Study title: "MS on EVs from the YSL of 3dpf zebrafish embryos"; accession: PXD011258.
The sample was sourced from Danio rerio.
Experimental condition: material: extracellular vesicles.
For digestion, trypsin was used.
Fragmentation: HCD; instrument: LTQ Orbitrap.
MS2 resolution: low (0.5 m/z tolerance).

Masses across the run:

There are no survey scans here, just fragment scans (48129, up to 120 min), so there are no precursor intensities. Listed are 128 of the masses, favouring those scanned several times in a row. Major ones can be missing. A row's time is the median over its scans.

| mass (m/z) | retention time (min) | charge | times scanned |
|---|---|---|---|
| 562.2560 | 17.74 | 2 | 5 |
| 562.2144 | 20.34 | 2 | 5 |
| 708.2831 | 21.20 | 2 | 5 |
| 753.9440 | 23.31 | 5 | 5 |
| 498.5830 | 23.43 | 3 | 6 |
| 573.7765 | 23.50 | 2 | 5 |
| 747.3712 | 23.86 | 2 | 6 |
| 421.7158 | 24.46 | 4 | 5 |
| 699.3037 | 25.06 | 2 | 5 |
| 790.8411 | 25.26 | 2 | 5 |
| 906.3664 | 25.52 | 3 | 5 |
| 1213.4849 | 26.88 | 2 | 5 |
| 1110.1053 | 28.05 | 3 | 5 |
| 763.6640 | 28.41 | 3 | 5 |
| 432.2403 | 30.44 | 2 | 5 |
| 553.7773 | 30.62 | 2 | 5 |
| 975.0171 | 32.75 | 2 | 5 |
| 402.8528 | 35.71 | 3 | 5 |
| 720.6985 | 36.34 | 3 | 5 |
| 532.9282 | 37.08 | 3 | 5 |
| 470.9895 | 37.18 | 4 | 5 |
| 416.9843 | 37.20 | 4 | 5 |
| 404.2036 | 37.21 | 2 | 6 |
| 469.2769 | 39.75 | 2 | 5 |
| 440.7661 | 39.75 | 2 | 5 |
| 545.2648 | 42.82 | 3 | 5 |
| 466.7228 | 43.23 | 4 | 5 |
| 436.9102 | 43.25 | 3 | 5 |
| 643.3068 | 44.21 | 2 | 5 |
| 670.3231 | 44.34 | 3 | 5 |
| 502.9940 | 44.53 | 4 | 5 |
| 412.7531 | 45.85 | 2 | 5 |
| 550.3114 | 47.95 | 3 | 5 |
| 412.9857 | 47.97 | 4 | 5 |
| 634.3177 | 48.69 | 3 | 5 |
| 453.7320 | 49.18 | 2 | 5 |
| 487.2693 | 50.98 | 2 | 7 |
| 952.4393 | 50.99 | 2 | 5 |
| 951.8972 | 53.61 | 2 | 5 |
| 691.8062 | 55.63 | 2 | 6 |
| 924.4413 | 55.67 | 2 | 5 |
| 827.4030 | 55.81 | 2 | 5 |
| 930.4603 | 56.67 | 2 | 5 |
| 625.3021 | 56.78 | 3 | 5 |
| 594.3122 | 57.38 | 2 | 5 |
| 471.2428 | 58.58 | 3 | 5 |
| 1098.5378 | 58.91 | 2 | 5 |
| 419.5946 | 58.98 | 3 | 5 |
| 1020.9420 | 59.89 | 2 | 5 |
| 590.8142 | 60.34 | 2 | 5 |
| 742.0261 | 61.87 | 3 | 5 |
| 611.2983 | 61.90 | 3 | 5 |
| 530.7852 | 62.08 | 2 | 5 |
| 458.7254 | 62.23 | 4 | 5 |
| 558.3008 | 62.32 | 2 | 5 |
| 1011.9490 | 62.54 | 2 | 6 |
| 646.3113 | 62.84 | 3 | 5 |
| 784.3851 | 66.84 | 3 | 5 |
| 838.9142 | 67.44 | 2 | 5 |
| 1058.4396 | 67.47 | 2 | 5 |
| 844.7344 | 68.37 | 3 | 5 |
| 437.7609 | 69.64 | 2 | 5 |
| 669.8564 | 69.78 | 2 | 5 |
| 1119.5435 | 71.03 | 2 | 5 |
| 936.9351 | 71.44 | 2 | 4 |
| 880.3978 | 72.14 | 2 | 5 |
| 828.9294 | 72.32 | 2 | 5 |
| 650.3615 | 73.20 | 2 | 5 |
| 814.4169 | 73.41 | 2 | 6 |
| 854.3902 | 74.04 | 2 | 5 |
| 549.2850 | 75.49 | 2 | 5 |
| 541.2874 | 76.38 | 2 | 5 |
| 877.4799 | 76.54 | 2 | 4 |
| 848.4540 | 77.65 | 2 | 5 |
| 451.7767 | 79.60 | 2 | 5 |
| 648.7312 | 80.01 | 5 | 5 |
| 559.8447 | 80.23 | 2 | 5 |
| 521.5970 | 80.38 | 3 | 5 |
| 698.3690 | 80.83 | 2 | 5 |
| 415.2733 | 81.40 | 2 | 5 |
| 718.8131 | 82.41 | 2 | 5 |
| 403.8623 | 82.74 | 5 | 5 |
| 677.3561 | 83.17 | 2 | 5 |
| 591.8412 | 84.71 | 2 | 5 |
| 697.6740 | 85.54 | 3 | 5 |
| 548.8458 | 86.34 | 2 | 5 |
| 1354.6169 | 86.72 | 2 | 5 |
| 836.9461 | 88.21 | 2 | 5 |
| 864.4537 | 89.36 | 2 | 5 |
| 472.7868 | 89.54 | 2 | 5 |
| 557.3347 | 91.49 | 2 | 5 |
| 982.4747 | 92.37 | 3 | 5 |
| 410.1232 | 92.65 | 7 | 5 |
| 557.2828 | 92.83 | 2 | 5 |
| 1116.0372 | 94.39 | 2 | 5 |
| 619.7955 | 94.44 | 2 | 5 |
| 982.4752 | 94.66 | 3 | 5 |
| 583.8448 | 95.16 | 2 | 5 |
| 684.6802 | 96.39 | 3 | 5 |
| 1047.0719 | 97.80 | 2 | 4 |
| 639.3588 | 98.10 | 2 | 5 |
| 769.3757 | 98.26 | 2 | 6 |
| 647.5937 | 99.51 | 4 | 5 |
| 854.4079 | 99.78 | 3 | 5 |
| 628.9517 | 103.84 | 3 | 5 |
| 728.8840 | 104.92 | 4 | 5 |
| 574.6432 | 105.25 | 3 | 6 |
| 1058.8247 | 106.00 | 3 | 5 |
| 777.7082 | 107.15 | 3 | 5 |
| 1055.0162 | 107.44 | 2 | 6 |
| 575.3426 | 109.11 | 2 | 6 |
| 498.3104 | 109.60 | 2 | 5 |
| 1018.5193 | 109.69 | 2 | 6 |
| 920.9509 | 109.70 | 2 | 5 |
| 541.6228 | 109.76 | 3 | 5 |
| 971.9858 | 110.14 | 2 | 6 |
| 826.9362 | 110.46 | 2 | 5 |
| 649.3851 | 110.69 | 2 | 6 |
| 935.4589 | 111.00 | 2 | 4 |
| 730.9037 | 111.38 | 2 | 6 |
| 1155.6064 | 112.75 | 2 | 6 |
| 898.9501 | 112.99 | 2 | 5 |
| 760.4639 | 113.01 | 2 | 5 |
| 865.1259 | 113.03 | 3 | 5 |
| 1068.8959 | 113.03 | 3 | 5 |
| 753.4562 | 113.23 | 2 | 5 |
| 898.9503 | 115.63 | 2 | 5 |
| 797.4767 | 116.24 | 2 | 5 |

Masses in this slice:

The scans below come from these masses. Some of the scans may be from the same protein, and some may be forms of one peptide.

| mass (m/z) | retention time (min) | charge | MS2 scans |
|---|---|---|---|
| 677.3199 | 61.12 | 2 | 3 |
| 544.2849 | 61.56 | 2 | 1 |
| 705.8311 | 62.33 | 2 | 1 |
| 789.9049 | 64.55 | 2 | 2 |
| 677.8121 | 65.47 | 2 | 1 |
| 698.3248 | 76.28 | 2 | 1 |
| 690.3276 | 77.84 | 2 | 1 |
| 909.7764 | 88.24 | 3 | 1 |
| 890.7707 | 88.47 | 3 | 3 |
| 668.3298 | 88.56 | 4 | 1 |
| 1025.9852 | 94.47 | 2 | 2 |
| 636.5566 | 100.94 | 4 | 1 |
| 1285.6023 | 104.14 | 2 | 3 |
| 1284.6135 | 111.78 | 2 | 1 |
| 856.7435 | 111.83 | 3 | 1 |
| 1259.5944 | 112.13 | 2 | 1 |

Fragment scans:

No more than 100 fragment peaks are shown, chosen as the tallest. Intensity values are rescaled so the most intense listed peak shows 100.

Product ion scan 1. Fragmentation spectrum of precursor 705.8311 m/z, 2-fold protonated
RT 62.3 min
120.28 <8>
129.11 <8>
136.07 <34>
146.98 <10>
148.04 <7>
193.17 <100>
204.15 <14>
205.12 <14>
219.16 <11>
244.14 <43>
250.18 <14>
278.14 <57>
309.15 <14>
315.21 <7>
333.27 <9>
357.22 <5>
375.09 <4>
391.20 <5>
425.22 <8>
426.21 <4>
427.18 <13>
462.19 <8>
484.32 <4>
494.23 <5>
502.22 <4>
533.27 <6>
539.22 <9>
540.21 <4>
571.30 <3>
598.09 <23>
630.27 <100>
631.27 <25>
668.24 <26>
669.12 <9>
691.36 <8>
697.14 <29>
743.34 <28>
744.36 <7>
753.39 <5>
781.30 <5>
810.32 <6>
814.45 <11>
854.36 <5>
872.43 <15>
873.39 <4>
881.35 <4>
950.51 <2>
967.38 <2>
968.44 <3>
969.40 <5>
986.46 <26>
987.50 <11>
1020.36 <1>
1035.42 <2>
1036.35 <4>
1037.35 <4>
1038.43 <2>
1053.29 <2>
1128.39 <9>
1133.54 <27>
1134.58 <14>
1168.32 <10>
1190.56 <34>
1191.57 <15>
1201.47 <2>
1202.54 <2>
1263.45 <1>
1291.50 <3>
Top candidate: [Carbamidomethyl]-YGFNELPAEEGK, 70%
From: Calcium-transporting ATPase (atp2a1, Q642Z0), if the peptide is right
Matched peaks: {"y1-H2O": 129.11, "imm(Y)": 136.07, "y1": 146.98, "a1": 193.17, "y2": 204.15, "a2": 250.18, "b2": 278.14, "y3-H2O": 315.21, "y3": 333.27, "b3": 425.22, "y4": 462.19, "y5": 533.27, "b4": 539.22, "b4 isotope": 540.21, "y6": 630.27, "y6 isotope": 631.27, "b5": 668.24, "b5 isotope": 669.12, "precursor-H2O^2+": 697.14, "y7": 743.34, "y7 isotope": 744.36, "a6": 753.39, "b6": 781.30, "y8-H2O": 854.36, "y8": 872.43, "y8 isotope": 873.39, "y9-H2O": 968.44, "y9-NH3": 969.40, "y9": 986.46, "y9 isotope": 987.50, "y10": 1133.54, "y10 isotope": 1134.58, "y11": 1190.56, "y11 isotope": 1191.57}

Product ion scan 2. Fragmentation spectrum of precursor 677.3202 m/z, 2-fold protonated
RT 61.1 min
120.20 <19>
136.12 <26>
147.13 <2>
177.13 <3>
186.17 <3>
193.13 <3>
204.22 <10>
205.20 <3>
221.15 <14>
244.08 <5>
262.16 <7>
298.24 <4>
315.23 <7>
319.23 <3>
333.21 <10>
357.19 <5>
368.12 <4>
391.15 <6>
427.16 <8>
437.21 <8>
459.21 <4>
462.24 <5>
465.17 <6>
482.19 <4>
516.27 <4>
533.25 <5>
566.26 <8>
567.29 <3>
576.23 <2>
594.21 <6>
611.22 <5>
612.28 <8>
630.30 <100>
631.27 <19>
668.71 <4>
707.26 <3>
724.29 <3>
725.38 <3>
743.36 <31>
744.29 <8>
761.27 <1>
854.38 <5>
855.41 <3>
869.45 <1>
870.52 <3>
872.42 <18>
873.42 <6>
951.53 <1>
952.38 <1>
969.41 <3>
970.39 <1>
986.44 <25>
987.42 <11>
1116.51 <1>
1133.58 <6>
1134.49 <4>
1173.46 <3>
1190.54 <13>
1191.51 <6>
Top candidate: YGFNELPAEEGK, 99%
From: Calcium-transporting ATPase (atp2a1, Q642Z0)
Matched peaks: {"imm(F)": 120.20, "y1": 147.13, "y2-H2O": 186.17, "a2": 193.13, "y2": 204.22, "b2": 221.15, "y3-H2O": 315.23, "y3": 333.21, "b3": 368.12, "y4": 462.24, "b4-NH3": 465.17, "b4": 482.19, "y5-NH3": 516.27, "y5": 533.25, "b5-NH3": 594.21, "b5": 611.22, "y6-H2O": 612.28, "y6": 630.30, "y6 isotope": 631.27, "b6-NH3": 707.26, "b6": 724.29, "y7-H2O": 725.38, "y7": 743.36, "y7 isotope": 744.29, "y8-H2O": 854.38, "y8": 872.42, "y8 isotope": 873.42, "y9-NH3": 969.41, "y9-NH3 isotope": 970.39, "y9": 986.44, "y9 isotope": 987.42, "y10-NH3": 1116.51, "y10": 1133.58, "y10 isotope": 1134.49, "y11-NH3": 1173.46, "y11": 1190.54, "y11 isotope": 1191.51}

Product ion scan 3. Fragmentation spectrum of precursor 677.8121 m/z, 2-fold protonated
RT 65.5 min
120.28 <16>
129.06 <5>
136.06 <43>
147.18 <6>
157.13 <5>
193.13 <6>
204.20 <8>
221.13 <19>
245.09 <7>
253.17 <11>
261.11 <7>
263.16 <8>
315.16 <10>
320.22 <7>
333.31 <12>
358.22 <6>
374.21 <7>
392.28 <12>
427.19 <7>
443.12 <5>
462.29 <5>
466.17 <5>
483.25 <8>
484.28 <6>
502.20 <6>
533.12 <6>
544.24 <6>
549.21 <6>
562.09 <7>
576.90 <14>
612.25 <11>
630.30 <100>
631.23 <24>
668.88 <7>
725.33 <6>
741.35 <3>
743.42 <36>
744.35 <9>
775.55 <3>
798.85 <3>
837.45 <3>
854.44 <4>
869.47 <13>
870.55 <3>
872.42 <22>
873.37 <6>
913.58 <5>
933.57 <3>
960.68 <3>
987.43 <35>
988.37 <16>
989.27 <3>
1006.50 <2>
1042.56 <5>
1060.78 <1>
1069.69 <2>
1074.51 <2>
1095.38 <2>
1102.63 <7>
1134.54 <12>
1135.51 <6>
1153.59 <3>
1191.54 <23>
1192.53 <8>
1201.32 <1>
Relative to scan 2, the neutral mass is about 0.98 Da heavier. Shared peaks include scan 2's b2, y1, y2, y3, y4, y6, y7 and y8.
Top candidate: YGFN[Deamidated]ELPAEEGK, 99%
From: Calcium-transporting ATPase (atp2a1, Q642Z0)
Matched peaks: {"imm(F)": 120.28, "y1-H2O": 129.06, "y1": 147.18, "a2": 193.13, "y2": 204.20, "b2": 221.13, "y3-H2O": 315.16, "y3": 333.31, "y4": 462.29, "b4-NH3": 466.17, "b4": 483.25, "b5": 612.25, "y6": 630.30, "y6 isotope": 631.23, "precursor-H2O^2+": 668.88, "b6": 725.33, "y7": 743.42, "y7 isotope": 744.35, "y8-H2O": 854.44, "y8": 872.42, "y8 isotope": 873.37, "y9": 987.43, "y9 isotope": 988.37, "y10": 1134.54, "y10 isotope": 1135.51, "y11": 1191.54, "y11 isotope": 1192.53}

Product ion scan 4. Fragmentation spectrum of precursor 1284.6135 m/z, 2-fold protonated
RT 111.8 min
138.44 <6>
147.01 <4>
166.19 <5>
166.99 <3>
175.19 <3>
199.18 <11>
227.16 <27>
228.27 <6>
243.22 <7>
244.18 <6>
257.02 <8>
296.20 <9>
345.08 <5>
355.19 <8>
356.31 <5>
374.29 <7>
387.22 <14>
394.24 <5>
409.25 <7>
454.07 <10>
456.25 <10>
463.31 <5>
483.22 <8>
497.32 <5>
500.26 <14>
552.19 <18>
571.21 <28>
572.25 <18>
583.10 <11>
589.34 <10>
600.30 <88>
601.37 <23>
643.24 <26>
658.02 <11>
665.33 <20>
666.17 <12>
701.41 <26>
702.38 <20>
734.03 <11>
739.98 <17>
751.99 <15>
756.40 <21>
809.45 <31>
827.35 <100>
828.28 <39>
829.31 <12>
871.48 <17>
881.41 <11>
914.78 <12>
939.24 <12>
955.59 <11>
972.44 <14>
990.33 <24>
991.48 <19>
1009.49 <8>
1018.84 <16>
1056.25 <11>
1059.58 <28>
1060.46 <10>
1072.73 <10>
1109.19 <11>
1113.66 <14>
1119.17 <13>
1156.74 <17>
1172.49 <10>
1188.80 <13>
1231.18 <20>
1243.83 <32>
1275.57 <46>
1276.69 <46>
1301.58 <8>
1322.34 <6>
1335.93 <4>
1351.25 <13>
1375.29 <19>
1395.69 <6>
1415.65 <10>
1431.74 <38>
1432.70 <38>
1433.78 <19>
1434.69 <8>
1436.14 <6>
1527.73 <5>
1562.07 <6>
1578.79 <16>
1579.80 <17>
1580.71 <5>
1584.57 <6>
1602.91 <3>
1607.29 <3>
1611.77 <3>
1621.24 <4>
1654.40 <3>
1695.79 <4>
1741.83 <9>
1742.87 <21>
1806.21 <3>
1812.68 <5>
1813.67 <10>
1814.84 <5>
Top candidate: [Delta:H(2)C(2)]-ETPEC[Carbamidomethyl]LAYFGVSESTGLTPEQVK, 90%
From: Calcium-transporting ATPase (atp2a1, Q642Z0)
Matched peaks: {"y1": 147.01, "b2": 257.02, "y3": 374.29, "b4": 483.22, "y5": 600.30, "y5 isotope": 601.37, "b5": 643.24, "y6": 701.41, "b6": 756.40, "b7-H2O": 809.45, "b7": 827.35, "b7 isotope": 828.28, "y8": 871.48, "y9-NH3": 955.59, "b8-H2O or y9": 972.44, "b8": 990.33, "b8 isotope": 991.48, "y10": 1059.58, "y10 isotope": 1060.46, "y21^2+": 1156.74, "y14": 1431.74, "y14 isotope": 1432.70, "y15": 1578.79, "y15 isotope": 1579.80, "y16": 1741.83}

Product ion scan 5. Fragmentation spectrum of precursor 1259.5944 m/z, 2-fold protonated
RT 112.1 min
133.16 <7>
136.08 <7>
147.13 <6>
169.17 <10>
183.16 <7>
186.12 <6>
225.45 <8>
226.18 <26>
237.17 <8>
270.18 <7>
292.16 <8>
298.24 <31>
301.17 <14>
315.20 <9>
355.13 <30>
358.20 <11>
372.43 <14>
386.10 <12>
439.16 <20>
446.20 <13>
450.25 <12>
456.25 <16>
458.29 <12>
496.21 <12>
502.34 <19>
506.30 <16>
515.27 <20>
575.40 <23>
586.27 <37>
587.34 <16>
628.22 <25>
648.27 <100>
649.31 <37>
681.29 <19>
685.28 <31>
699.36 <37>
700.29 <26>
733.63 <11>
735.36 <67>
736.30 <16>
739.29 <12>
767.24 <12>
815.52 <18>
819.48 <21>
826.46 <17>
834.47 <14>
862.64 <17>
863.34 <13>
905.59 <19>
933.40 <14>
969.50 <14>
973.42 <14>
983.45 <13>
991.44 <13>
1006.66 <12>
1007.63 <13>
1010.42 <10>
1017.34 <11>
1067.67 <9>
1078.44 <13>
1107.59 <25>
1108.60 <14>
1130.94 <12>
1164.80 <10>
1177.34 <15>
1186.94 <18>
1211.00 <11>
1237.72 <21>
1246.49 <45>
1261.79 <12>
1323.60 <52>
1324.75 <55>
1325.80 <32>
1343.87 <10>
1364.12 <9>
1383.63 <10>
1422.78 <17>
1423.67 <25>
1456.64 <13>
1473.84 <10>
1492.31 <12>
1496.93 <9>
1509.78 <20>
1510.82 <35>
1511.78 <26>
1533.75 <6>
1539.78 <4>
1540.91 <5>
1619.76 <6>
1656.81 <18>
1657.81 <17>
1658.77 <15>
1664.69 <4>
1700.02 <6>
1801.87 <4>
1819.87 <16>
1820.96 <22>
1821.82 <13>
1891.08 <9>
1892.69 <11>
Top candidate: GPAEC[Carbamidomethyl]LAYFSVSETTGLSPEQFK, 99%
From: a variant or close relative of Calcium-transporting ATPase (atp2a1, Q642Z0)
Matched peaks: {"imm(Y)": 136.08, "y1": 147.13, "b3": 226.18, "b4": 355.13, "b5": 515.27, "b6": 628.22, "y5": 648.27, "y5 isotope": 649.31, "b7-H2O": 681.29, "b7": 699.36, "y6": 735.36, "y6 isotope": 736.30, "a8": 834.47, "y8": 905.59, "b9-H2O": 991.44, "y9": 1006.66, "b10-H2O": 1078.44, "y10": 1107.59, "y10 isotope": 1108.60, "y12": 1323.60, "a13": 1383.63, "y13": 1422.78, "y14": 1509.78, "y15": 1656.81, "y15 isotope": 1657.81, "y16-H2O": 1801.87, "y16": 1819.87}

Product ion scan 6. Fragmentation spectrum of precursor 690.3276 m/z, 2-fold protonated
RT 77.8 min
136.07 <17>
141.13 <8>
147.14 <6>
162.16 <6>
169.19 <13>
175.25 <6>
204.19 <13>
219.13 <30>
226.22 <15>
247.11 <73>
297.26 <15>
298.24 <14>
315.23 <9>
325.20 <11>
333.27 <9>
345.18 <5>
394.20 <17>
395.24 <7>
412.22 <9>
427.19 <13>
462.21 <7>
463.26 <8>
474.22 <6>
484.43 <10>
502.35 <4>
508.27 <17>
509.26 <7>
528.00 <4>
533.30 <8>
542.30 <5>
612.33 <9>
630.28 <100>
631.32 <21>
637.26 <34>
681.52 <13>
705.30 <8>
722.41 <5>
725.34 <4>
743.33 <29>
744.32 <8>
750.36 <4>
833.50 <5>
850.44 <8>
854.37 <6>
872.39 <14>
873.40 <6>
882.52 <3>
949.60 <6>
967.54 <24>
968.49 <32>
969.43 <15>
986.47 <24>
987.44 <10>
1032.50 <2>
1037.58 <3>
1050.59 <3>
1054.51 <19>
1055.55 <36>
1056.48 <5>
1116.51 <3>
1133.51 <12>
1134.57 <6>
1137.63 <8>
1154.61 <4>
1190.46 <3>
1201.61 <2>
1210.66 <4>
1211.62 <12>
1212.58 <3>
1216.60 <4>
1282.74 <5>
Against scan 2, the neutral mass is about 26.01 Da heavier. Shared peaks include scan 2's y4, y5, y6, y7, y8, y9, y10 and y11. Moved by the same mass: scan 2's b2 to 247.11, b3 to 394.20, b4 to 508.27, b5 to 637.26, b6 to 750.36.
Top candidate: [Delta:H(2)C(2)]-YGFNELPAEEGK, 90%
From: Calcium-transporting ATPase (atp2a1, Q642Z0)
Matched peaks: {"imm(Y)": 136.07, "y1": 147.14, "a1": 162.16, "y2": 204.19, "a2": 219.13, "b2": 247.11, "y3-H2O": 315.23, "y3": 333.27, "b3": 394.20, "y4": 462.21, "b4": 508.27, "b4 isotope": 509.26, "y5": 533.30, "y6-H2O": 612.33, "y6": 630.28, "y6 isotope": 631.32, "b5": 637.26, "precursor-H2O^2+": 681.52, "a6": 722.41, "y7-H2O": 725.34, "y7": 743.33, "y7 isotope": 744.32, "b6": 750.36, "y8-H2O": 854.37, "y8": 872.39, "y8 isotope": 873.40, "y9-H2O": 968.49, "y9": 986.47, "y9 isotope": 987.44, "y10-NH3": 1116.51, "y10": 1133.51, "y10 isotope": 1134.57, "y11": 1190.46, "b11-NH3": 1216.60}

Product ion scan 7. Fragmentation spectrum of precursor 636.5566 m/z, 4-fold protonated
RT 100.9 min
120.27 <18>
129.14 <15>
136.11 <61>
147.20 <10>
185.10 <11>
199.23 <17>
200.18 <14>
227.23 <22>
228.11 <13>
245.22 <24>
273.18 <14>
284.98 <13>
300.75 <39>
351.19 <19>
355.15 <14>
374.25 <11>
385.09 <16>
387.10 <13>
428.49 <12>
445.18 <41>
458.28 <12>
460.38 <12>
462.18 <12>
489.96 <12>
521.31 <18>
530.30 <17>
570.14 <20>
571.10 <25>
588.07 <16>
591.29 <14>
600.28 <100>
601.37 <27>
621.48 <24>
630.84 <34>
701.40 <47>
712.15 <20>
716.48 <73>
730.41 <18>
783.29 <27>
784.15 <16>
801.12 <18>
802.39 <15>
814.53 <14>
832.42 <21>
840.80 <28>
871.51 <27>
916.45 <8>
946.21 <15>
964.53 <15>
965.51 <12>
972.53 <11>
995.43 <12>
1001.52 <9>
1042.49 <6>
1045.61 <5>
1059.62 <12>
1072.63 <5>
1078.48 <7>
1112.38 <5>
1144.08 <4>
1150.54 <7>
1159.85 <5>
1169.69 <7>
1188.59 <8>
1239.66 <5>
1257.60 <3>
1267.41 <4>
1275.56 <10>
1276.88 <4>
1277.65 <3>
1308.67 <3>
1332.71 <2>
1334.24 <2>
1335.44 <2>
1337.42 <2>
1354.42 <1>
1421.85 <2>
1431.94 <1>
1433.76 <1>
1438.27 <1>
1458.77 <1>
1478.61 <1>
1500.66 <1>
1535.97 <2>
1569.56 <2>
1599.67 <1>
Top candidate: ETPEC[Carbamidomethyl]LAYFGVSESTGLTPEQVK via the M+1 peak, 99%
From: Calcium-transporting ATPase (atp2a1, Q642Z0)
Matched peaks: {"imm(F)": 120.27, "y1-H2O": 129.14, "imm(Y)": 136.11, "y1": 147.20, "y5^2+": 300.75, "y6^2+": 351.19, "y3": 374.25, "y10^2+": 530.30, "y5": 600.28, "y5 isotope": 601.37, "y6": 701.40, "y14^2+": 716.48, "b6": 730.41, "b7-H2O": 783.29, "b7-H2O isotope": 784.15, "y7": 814.53, "y8 or y16^2+": 871.51, "b8": 964.53, "b8 isotope": 965.51, "y9": 972.53, "y10-NH3": 1042.49, "y10": 1059.62, "b10-H2O": 1150.54, "y11": 1188.59, "y12-H2O": 1257.60, "b11": 1267.41, "y12": 1275.56}

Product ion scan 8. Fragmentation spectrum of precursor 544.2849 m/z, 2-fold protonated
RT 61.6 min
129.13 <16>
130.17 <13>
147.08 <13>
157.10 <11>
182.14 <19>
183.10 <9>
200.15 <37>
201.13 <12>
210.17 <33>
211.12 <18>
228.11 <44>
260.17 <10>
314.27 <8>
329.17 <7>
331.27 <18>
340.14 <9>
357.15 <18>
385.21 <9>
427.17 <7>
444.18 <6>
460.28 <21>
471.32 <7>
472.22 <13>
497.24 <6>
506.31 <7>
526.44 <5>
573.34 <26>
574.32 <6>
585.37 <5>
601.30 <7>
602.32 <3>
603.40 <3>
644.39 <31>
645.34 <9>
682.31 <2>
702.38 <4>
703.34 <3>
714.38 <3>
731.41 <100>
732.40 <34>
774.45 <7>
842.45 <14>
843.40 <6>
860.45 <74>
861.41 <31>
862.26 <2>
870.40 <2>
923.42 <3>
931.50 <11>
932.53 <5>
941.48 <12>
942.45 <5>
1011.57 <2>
Top candidate: [Acetyl]-NAESAIEALK, 60%
From: Calcium-transporting ATPase (atp2a1, Q642Z0), if the peptide is right
Matched peaks: {"y1-H2O or a1": 129.13, "y1": 147.08, "b1": 157.10, "a2": 200.15, "b2-H2O": 210.17, "b2": 228.11, "y2": 260.17, "a3": 329.17, "y3": 331.27, "b3-NH3": 340.14, "b3": 357.15, "b4-NH3": 427.17, "b4": 444.18, "y4": 460.28, "b5-H2O": 497.24, "y5": 573.34, "y5 isotope": 574.32, "y6": 644.39, "y6 isotope": 645.34, "y7-NH3": 714.38, "y7": 731.41, "y7 isotope": 732.40, "y8-H2O": 842.45, "y8": 860.45, "y8 isotope": 861.41, "b9-H2O": 923.42, "y9": 931.50, "y9 isotope": 932.53, "b9": 941.48, "b9 isotope": 942.45}

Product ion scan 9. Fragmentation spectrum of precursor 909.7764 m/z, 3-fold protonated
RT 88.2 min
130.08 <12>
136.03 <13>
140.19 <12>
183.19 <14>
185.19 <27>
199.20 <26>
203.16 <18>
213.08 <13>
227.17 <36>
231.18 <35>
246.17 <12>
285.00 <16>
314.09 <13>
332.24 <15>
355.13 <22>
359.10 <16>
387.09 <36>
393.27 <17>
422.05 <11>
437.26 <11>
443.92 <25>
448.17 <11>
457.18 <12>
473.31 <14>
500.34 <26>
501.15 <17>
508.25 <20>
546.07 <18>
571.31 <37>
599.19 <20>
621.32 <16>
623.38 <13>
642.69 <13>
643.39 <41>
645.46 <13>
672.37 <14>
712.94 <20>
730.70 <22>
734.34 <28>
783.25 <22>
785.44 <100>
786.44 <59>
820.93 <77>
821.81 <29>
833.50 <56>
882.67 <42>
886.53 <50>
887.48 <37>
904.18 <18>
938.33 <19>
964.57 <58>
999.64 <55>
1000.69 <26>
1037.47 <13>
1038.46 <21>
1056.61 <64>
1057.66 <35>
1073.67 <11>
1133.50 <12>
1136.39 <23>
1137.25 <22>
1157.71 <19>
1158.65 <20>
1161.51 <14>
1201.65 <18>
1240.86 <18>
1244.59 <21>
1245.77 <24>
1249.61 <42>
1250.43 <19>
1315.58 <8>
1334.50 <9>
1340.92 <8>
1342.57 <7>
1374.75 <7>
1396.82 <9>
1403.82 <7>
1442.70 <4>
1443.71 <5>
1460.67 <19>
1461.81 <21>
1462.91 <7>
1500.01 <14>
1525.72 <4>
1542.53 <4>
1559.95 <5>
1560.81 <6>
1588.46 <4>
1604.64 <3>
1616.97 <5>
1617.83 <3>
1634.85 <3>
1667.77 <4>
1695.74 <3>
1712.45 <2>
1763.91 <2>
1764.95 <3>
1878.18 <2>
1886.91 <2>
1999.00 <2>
Top candidate: ETPEC[Carbamidomethyl]LAYFGVSESTGLTPEQVK[Carbamidomethyl]K, 70%; else ETPEC[Carbamidomethyl]LAYFGVSESTGLTPEQVKK[Carbamidomethyl], 5%
From: Calcium-transporting ATPase (atp2a1, Q642Z0), if the peptide is right
Matched peaks (first sequence): {"y1-NH3": 130.08, "imm(Y)": 136.03, "a2": 203.16, "b2-H2O": 213.08, "b2": 231.18, "y2": 332.24, "y6^2+": 393.27, "y7^2+": 443.92, "b4": 457.18, "y8^2+": 500.34, "b5-H2O": 599.19, "y17^3+": 643.39, "y6": 785.44, "y6 isotope": 786.44, "y22^3+": 833.50, "y16^2+": 882.67, "y7": 886.53, "y7 isotope": 887.48, "precursor-H2O^3+": 904.18, "y8": 999.64, "y8 isotope": 1000.69, "y9": 1056.61, "y9 isotope": 1057.66, "y20^2+": 1136.39, "y10": 1157.71, "y11": 1244.59, "y22^2+ or b11-H2O": 1249.61, "y13-H2O": 1442.70, "y13-NH3": 1443.71, "y13": 1460.67, "y13 isotope": 1461.81, "y14": 1559.95, "y14 isotope": 1560.81, "y15": 1616.97, "y15 isotope": 1617.83, "y16": 1763.91}

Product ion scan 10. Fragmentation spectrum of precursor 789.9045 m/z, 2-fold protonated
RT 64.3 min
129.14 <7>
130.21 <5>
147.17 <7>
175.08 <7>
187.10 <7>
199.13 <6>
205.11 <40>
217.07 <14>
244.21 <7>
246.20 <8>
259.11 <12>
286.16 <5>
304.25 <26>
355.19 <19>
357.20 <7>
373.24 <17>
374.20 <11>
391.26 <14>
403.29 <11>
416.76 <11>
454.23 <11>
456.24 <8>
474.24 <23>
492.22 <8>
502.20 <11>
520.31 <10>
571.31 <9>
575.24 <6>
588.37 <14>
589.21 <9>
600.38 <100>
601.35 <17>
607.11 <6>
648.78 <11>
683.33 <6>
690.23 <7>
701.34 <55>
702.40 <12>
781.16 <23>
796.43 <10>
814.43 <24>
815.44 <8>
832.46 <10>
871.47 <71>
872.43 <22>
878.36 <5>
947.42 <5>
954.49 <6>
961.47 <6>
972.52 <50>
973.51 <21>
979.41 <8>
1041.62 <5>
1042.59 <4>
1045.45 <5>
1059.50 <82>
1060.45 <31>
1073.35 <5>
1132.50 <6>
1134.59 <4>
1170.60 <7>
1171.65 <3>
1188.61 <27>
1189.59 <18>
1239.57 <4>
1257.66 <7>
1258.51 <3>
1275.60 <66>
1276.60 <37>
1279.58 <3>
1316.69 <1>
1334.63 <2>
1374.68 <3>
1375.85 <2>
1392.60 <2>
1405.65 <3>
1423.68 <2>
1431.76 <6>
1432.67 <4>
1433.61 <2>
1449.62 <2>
Against scan 4, the neutral mass is about 989.42 Da lighter. The peaks in common include scan 4's y1, y3, y5, y6, y8, y10 and y14.
Top candidate: FGVSESTGLTPEQVK, 99%
From: Calcium-transporting ATPase (atp2a1, Q642Z0)
Matched peaks: {"y1-H2O": 129.14, "y1": 147.17, "b2-H2O": 187.10, "b2": 205.11, "y2": 246.20, "b3-H2O": 286.16, "b3": 304.25, "y3-NH3": 357.20, "b4-H2O": 373.24, "y3": 374.20, "b4": 391.26, "a5": 492.22, "b5-H2O": 502.20, "b5": 520.31, "y5": 600.38, "y5 isotope": 601.35, "b6": 607.11, "y6-H2O": 683.33, "b7-H2O": 690.23, "y6": 701.34, "y6 isotope": 702.40, "precursor-H2O^2+": 781.16, "y7-H2O": 796.43, "y7": 814.43, "y7 isotope": 815.44, "y8": 871.47, "y8 isotope": 872.43, "b9": 878.36, "y9-H2O": 954.49, "b10-H2O": 961.47, "y9": 972.52, "y9 isotope": 973.51, "b10": 979.41, "y10-H2O": 1041.62, "y10": 1059.50, "y10 isotope": 1060.45, "y11-H2O": 1170.60, "y11": 1188.61, "y11 isotope": 1189.59, "y12-H2O": 1257.66, "y12": 1275.60, "y12 isotope": 1276.60, "b13-NH3": 1316.69, "y13": 1374.68, "y13 isotope": 1375.85, "y14": 1431.76, "b14": 1432.67, "b14 isotope": 1433.61}

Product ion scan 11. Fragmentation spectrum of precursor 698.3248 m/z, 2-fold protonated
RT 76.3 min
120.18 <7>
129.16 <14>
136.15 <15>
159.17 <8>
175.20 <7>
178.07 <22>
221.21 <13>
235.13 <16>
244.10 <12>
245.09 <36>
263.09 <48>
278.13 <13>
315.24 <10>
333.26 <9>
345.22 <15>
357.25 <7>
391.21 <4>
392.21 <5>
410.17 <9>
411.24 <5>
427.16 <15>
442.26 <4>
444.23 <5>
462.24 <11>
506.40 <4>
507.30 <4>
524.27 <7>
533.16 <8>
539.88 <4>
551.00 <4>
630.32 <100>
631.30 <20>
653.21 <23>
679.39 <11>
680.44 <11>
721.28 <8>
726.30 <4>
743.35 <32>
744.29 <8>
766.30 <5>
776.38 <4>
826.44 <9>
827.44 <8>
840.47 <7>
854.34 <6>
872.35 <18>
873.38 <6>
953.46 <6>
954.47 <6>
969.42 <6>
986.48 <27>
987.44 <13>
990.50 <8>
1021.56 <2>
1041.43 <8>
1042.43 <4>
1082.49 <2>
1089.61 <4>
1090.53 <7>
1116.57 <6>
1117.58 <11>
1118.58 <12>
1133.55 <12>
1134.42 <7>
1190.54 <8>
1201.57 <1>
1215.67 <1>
Compared with scan 2, the neutral mass is about 42.01 Da heavier. The peaks in common include scan 2's y4, y5, y6, y7, y8, y9, y10 and y11. Shifted by that mass: scan 2's b2 to 263.09, b3 to 410.17, b4 to 524.27, b5 to 653.21, b6 to 766.30.
Top candidate: [Acetyl]-YGFNELPAEEGK, 85%
From: Calcium-transporting ATPase (atp2a1, Q642Z0)
Matched peaks: {"imm(F)": 120.18, "y1-H2O": 129.16, "imm(Y)": 136.15, "a1": 178.07, "a2": 235.13, "b2-H2O": 245.09, "b2": 263.09, "y3-H2O": 315.24, "y3": 333.26, "b3-H2O": 392.21, "b3": 410.17, "y4-H2O": 444.23, "y4": 462.24, "b4-NH3": 507.30, "b4": 524.27, "y5": 533.16, "y6": 630.32, "y6 isotope": 631.30, "b5": 653.21, "y7-NH3": 726.30, "y7": 743.35, "y7 isotope": 744.29, "b6": 766.30, "y8-H2O": 854.34, "y8": 872.35, "y8 isotope": 873.38, "y9-NH3": 969.42, "y9": 986.48, "y9 isotope": 987.44, "y10-NH3": 1116.57, "y10": 1133.55, "y10 isotope": 1134.42, "y11": 1190.54}

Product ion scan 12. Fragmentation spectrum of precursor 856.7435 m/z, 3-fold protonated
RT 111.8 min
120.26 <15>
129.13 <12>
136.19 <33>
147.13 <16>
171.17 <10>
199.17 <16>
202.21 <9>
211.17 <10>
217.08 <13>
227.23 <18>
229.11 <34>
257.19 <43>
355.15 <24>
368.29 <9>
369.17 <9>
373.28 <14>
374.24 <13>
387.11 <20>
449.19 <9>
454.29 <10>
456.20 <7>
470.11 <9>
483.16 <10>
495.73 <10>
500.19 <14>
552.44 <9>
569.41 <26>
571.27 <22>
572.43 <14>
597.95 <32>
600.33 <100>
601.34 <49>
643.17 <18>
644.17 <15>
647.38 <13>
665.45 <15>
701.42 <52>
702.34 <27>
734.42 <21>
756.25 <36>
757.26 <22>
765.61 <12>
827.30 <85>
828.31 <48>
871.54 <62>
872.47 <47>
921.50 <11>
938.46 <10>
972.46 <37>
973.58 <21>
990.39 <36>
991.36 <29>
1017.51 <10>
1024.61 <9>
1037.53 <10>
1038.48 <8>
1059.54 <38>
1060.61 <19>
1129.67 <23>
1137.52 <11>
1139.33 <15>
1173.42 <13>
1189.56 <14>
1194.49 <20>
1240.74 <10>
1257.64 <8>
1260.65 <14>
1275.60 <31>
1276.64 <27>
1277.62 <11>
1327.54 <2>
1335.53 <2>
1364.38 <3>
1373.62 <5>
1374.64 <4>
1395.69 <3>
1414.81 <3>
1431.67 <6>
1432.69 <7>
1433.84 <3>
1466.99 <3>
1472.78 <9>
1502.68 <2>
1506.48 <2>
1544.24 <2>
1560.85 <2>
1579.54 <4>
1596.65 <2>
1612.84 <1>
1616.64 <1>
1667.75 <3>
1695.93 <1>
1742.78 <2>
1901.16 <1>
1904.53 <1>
Same neutral mass as scan 4, in a different charge state and at about the same time. The peaks in common include that scan's b7, b8, y1, y3, y5, y6, y10 and y14.
Top candidate: [Delta:H(2)C(2)]-ETPEC[Carbamidomethyl]LAYFGVSESTGLTPEQVK, 80%
From: Calcium-transporting ATPase (atp2a1, Q642Z0), if the peptide is right
Matched peaks: {"y1-H2O or b2^2+": 129.13, "imm(Y)": 136.19, "y1": 147.13, "a2": 229.11, "b2": 257.19, "y3": 374.24, "b4": 483.16, "b8^2+": 495.73, "b9^2+": 569.41, "b10^2+": 597.95, "y5": 600.33, "y5 isotope": 601.34, "b5": 643.17, "b11^2+": 647.38, "y6": 701.42, "y6 isotope": 702.34, "b6": 756.25, "b6 isotope": 757.26, "b7": 827.30, "b7 isotope": 828.31, "y8 or y16^2+": 871.54, "y9": 972.46, "y9 isotope": 973.58, "b8": 990.39, "b8 isotope": 991.36, "b19-H2O^2+": 1024.61, "y10": 1059.54, "y10 isotope": 1060.61, "b9": 1137.52, "b10": 1194.49, "y12-H2O": 1257.64, "y12": 1275.60, "y12 isotope": 1276.64, "y14-NH3": 1414.81, "y14": 1431.67, "b14": 1596.65}

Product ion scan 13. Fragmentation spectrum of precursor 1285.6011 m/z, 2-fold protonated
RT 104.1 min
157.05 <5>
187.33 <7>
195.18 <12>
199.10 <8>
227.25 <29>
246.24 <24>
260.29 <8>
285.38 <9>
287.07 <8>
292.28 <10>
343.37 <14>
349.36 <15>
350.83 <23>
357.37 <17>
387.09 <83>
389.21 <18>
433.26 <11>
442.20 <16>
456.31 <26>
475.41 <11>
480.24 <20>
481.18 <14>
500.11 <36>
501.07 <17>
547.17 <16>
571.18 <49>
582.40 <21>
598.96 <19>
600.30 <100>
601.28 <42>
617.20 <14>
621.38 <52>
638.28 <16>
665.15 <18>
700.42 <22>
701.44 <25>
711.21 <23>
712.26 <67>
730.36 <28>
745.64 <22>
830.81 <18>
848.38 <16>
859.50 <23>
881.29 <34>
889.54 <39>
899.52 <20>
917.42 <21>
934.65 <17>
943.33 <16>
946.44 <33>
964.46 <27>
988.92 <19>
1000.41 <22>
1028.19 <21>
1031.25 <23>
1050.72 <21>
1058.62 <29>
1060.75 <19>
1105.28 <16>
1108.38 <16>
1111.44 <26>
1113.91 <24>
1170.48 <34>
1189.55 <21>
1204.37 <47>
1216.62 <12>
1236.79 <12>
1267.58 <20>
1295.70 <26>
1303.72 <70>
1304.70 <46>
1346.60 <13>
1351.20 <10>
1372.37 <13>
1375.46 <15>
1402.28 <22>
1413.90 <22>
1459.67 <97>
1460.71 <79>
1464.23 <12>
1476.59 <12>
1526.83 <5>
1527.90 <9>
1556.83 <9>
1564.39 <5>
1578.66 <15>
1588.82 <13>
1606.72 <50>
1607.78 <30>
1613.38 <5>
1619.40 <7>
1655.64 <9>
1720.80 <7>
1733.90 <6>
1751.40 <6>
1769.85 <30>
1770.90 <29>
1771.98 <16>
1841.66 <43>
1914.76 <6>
Top candidate: ETPEC[Carbamidomethyl]LAYFGVSESTGLT[Formyl]PEQVK, 55%; else ETPEC[Carbamidomethyl]LAYFGVSEST[Formyl]GLTPEQVK, 20%
From: Calcium-transporting ATPase (atp2a1, Q642Z0), if the peptide is right
Matched peaks (first sequence): {"y2": 246.24, "y5-H2O": 582.40, "y5": 600.30, "y5 isotope": 601.28, "b5": 617.20, "b6-H2O": 712.26, "b6": 730.36, "y8": 899.52, "b8-H2O": 946.44, "b8": 964.46, "y9": 1000.41, "b9": 1111.44, "y21^2+": 1170.48, "y11": 1216.62, "b11": 1267.58, "y12": 1303.72, "y12 isotope": 1304.70, "y14": 1459.67, "y14 isotope": 1460.71, "y15-H2O": 1588.82, "y15": 1606.72, "y15 isotope": 1607.78, "y16": 1769.85, "y16 isotope": 1770.90, "b17": 1841.66}

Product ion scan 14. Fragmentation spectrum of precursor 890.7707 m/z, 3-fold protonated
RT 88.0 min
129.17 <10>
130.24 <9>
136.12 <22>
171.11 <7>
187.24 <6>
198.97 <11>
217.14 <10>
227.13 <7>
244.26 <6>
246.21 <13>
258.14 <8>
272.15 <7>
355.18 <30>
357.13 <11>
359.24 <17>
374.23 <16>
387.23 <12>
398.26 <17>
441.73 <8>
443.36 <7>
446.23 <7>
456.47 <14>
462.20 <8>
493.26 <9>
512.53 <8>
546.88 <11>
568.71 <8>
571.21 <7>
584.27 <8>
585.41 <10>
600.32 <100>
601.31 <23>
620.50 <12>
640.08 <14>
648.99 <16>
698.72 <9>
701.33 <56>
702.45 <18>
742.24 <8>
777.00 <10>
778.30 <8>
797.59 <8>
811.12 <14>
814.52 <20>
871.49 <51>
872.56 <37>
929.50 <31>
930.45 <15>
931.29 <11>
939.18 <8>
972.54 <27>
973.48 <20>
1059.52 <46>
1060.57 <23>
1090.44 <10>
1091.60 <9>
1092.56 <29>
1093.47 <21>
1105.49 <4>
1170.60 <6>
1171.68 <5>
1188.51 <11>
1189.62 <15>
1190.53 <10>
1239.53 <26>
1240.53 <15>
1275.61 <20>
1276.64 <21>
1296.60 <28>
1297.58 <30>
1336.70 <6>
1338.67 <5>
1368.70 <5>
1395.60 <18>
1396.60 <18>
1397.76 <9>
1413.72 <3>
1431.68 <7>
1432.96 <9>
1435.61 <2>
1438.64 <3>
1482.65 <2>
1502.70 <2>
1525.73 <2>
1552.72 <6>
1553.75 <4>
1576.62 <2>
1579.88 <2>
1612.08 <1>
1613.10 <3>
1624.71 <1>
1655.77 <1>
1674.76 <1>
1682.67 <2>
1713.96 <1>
Relative to scan 10, this peptide measures about 1091.50 Da heavier. The peaks in common include that scan's y6, y7, y8, y9, y10, y11, y12 and y14. Shifted by that mass: scan 10's b2 to 1296.60 (b11 here), b3 to 1395.60 (b12 here), b4 to 1482.65 (b13 here).
Top candidate: KETPEC[Carbamidomethyl]LAYFGVSESTGLTPEQVK, 99%
From: Calcium-transporting ATPase (atp2a1, Q642Z0)
Matched peaks: {"y1-H2O": 129.17, "imm(Y)": 136.12, "y2": 246.21, "b2": 258.14, "y3-NH3": 357.13, "b3": 359.24, "y3": 374.23, "b9^2+": 546.88, "b5": 585.41, "y5": 600.32, "y5 isotope": 601.31, "b10^2+": 620.50, "b11^2+": 648.99, "b12^2+": 698.72, "y6": 701.33, "y6 isotope": 702.45, "y7": 814.52, "y8": 871.49, "y9": 972.54, "y9 isotope": 973.48, "y10": 1059.52, "y10 isotope": 1060.57, "b9": 1092.56, "b9 isotope": 1093.47, "y11-H2O": 1170.60, "y11": 1188.51, "b10": 1239.53, "b10 isotope": 1240.53, "y12": 1275.61, "b11": 1296.60, "b12": 1395.60, "b12 isotope": 1396.60, "y14-H2O": 1413.72, "y14": 1431.68, "b13": 1482.65}

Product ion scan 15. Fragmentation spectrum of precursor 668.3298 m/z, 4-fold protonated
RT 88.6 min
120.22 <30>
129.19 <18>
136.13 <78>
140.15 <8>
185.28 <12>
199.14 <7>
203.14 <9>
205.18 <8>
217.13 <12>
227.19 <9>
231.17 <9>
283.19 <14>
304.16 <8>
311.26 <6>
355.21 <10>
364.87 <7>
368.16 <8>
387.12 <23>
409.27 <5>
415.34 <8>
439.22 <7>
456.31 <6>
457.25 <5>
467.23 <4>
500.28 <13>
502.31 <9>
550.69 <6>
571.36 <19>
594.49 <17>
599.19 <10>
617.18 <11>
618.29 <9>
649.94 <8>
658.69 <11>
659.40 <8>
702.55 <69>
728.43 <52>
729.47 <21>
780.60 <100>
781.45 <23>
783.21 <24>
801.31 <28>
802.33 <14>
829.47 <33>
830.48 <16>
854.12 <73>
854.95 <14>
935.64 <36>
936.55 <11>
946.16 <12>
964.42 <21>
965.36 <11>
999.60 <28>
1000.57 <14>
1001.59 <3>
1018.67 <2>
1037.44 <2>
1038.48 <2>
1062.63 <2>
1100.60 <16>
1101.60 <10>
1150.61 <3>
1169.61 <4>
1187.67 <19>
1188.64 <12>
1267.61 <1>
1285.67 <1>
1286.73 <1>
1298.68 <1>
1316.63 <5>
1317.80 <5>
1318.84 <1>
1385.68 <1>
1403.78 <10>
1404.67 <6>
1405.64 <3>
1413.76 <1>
Top candidate: ETPEC[Carbamidomethyl]LAYFGVSESTGLTPEQVKK, 99%
From: Calcium-transporting ATPase (atp2a1, Q642Z0)
Matched peaks: {"imm(F)": 120.22, "imm(Y)": 136.13, "a2": 203.14, "b2": 231.17, "y6^2+": 364.87, "y7^2+": 415.34, "b4-H2O": 439.22, "y9^2+": 500.28, "y4": 502.31, "y10^2+": 550.69, "y11^2+": 594.49, "b5-H2O": 599.19, "b5": 617.18, "y12-H2O^2+": 649.94, "y12^2+": 658.69, "y13^2+": 702.55, "y6": 728.43, "y6 isotope": 729.47, "y15^2+": 780.60, "b7": 801.31, "b7 isotope": 802.33, "y7": 829.47, "y7 isotope": 830.48, "y16^2+": 854.12, "y17^2+": 935.64, "b8": 964.42, "b8 isotope": 965.36, "y9": 999.60, "y9 isotope": 1000.57, "y10": 1100.60, "y10 isotope": 1101.60, "b10-H2O": 1150.61, "y11-H2O": 1169.61, "y11": 1187.67, "y11 isotope": 1188.64, "b11": 1267.61, "y12": 1316.63, "y12 isotope": 1317.80, "y13": 1403.78, "y13 isotope": 1404.67}

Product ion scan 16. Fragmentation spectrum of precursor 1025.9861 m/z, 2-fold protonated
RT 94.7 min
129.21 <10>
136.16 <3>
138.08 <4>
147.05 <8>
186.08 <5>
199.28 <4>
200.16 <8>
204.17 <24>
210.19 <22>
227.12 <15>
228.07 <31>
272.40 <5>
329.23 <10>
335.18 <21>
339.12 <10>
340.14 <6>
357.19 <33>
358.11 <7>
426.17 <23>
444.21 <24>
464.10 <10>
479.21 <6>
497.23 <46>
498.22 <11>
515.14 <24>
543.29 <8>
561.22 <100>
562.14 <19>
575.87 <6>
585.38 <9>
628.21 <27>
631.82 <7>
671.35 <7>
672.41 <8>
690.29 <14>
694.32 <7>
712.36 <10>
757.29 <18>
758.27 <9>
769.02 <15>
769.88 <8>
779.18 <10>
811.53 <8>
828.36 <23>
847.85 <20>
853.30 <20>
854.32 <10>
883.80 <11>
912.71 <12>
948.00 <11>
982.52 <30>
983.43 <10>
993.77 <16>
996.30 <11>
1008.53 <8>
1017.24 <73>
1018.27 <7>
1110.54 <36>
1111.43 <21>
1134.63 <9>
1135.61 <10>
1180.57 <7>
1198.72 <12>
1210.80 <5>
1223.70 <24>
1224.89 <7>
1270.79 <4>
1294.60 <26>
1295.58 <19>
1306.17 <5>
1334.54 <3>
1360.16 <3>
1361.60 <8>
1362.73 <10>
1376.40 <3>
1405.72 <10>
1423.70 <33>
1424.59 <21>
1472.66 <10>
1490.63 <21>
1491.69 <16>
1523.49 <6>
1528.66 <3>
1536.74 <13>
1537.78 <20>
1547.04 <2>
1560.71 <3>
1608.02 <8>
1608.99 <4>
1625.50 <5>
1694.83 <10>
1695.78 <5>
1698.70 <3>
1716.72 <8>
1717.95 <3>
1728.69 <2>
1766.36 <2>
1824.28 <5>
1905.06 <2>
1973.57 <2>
Top candidate: [Acetyl]-NAESAIEALKEYEPEMGK, 85%
From: Calcium-transporting ATPase (atp2a1, Q642Z0)
Matched peaks: {"a1 or y1-H2O": 129.21, "imm(Y)": 136.16, "y1": 147.05, "y2-H2O": 186.08, "a2": 200.16, "y2": 204.17, "b2-H2O": 210.19, "b2": 228.07, "a3": 329.23, "y3": 335.18, "b3-H2O": 339.12, "b3": 357.19, "b3 isotope": 358.11, "b4-H2O": 426.17, "b4": 444.21, "y4": 464.10, "b5-H2O": 497.23, "b5": 515.14, "y5-H2O": 543.29, "y5": 561.22, "y5 isotope": 562.14, "b6": 628.21, "y6": 690.29, "y12^2+": 712.36, "b7": 757.29, "b7 isotope": 758.27, "y13^2+": 769.02, "b8": 828.36, "y15^2+": 847.85, "y7": 853.30, "y7 isotope": 854.32, "y16^2+": 912.71, "y17^2+": 948.00, "y8": 982.52, "y8 isotope": 983.43, "precursor-H2O^2+": 1017.24, "y9": 1110.54, "y9 isotope": 1111.43, "b11-H2O": 1180.57, "b11": 1198.72, "y10": 1223.70, "y10 isotope": 1224.89, "y11": 1294.60, "y11 isotope": 1295.58, "b12": 1361.60, "y12-H2O": 1405.72, "y12": 1423.70, "y12 isotope": 1424.59, "b13-H2O": 1472.66, "b13": 1490.63, "b13 isotope": 1491.69, "y13": 1536.74, "y15": 1694.83, "y15 isotope": 1695.78, "b15-H2O": 1698.70, "b15": 1716.72}

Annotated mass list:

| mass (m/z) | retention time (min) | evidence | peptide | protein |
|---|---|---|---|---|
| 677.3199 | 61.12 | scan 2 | YGFNELPAEEGK | atp2a1 |
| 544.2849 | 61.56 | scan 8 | [Acetyl]-NAESAIEALK (uncertain) | atp2a1, if the peptide is right |
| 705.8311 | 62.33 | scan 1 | [Carbamidomethyl]-YGFNELPAEEGK (uncertain) | atp2a1, if the peptide is right |
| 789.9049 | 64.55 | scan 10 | FGVSESTGLTPEQVK | atp2a1 |
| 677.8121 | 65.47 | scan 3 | YGFN[Deamidated]ELPAEEGK | atp2a1 |
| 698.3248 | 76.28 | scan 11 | [Acetyl]-YGFNELPAEEGK | atp2a1 |
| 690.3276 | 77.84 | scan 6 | [Delta:H(2)C(2)]-YGFNELPAEEGK | atp2a1 |
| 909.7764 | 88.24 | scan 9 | ETPEC[Carbamidomethyl]LAYFGVSESTGLTPEQVK[Carbamidomethyl]K (uncertain) | atp2a1, if the peptide is right |
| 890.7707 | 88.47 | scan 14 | KETPEC[Carbamidomethyl]LAYFGVSESTGLTPEQVK | atp2a1 |
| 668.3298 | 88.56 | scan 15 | ETPEC[Carbamidomethyl]LAYFGVSESTGLTPEQVKK | atp2a1 |
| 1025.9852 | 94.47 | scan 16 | [Acetyl]-NAESAIEALKEYEPEMGK | atp2a1 |
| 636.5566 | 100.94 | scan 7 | ETPEC[Carbamidomethyl]LAYFGVSESTGLTPEQVK via the M+1 peak | atp2a1 |
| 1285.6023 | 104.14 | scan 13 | ETPEC[Carbamidomethyl]LAYFGVSESTGLT[Formyl]PEQVK (uncertain) | atp2a1, if the peptide is right |
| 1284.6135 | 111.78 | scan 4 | [Delta:H(2)C(2)]-ETPEC[Carbamidomethyl]LAYFGVSESTGLTPEQVK | atp2a1 |
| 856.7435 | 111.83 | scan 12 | [Delta:H(2)C(2)]-ETPEC[Carbamidomethyl]LAYFGVSESTGLTPEQVK (uncertain) | atp2a1, if the peptide is right |
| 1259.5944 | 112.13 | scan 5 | GPAEC[Carbamidomethyl]LAYFSVSETTGLSPEQFK | a variant or close relative of atp2a1 |

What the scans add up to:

- Scans 2, 3, 4, 5, 6, 7, 10, 11, 14, 15 and 16: 7 peptides of Calcium-transporting ATPase (atp2a1, Q642Z0) or of its close relatives. Scans 1, 8, 9, 12 and 13 may belong here too.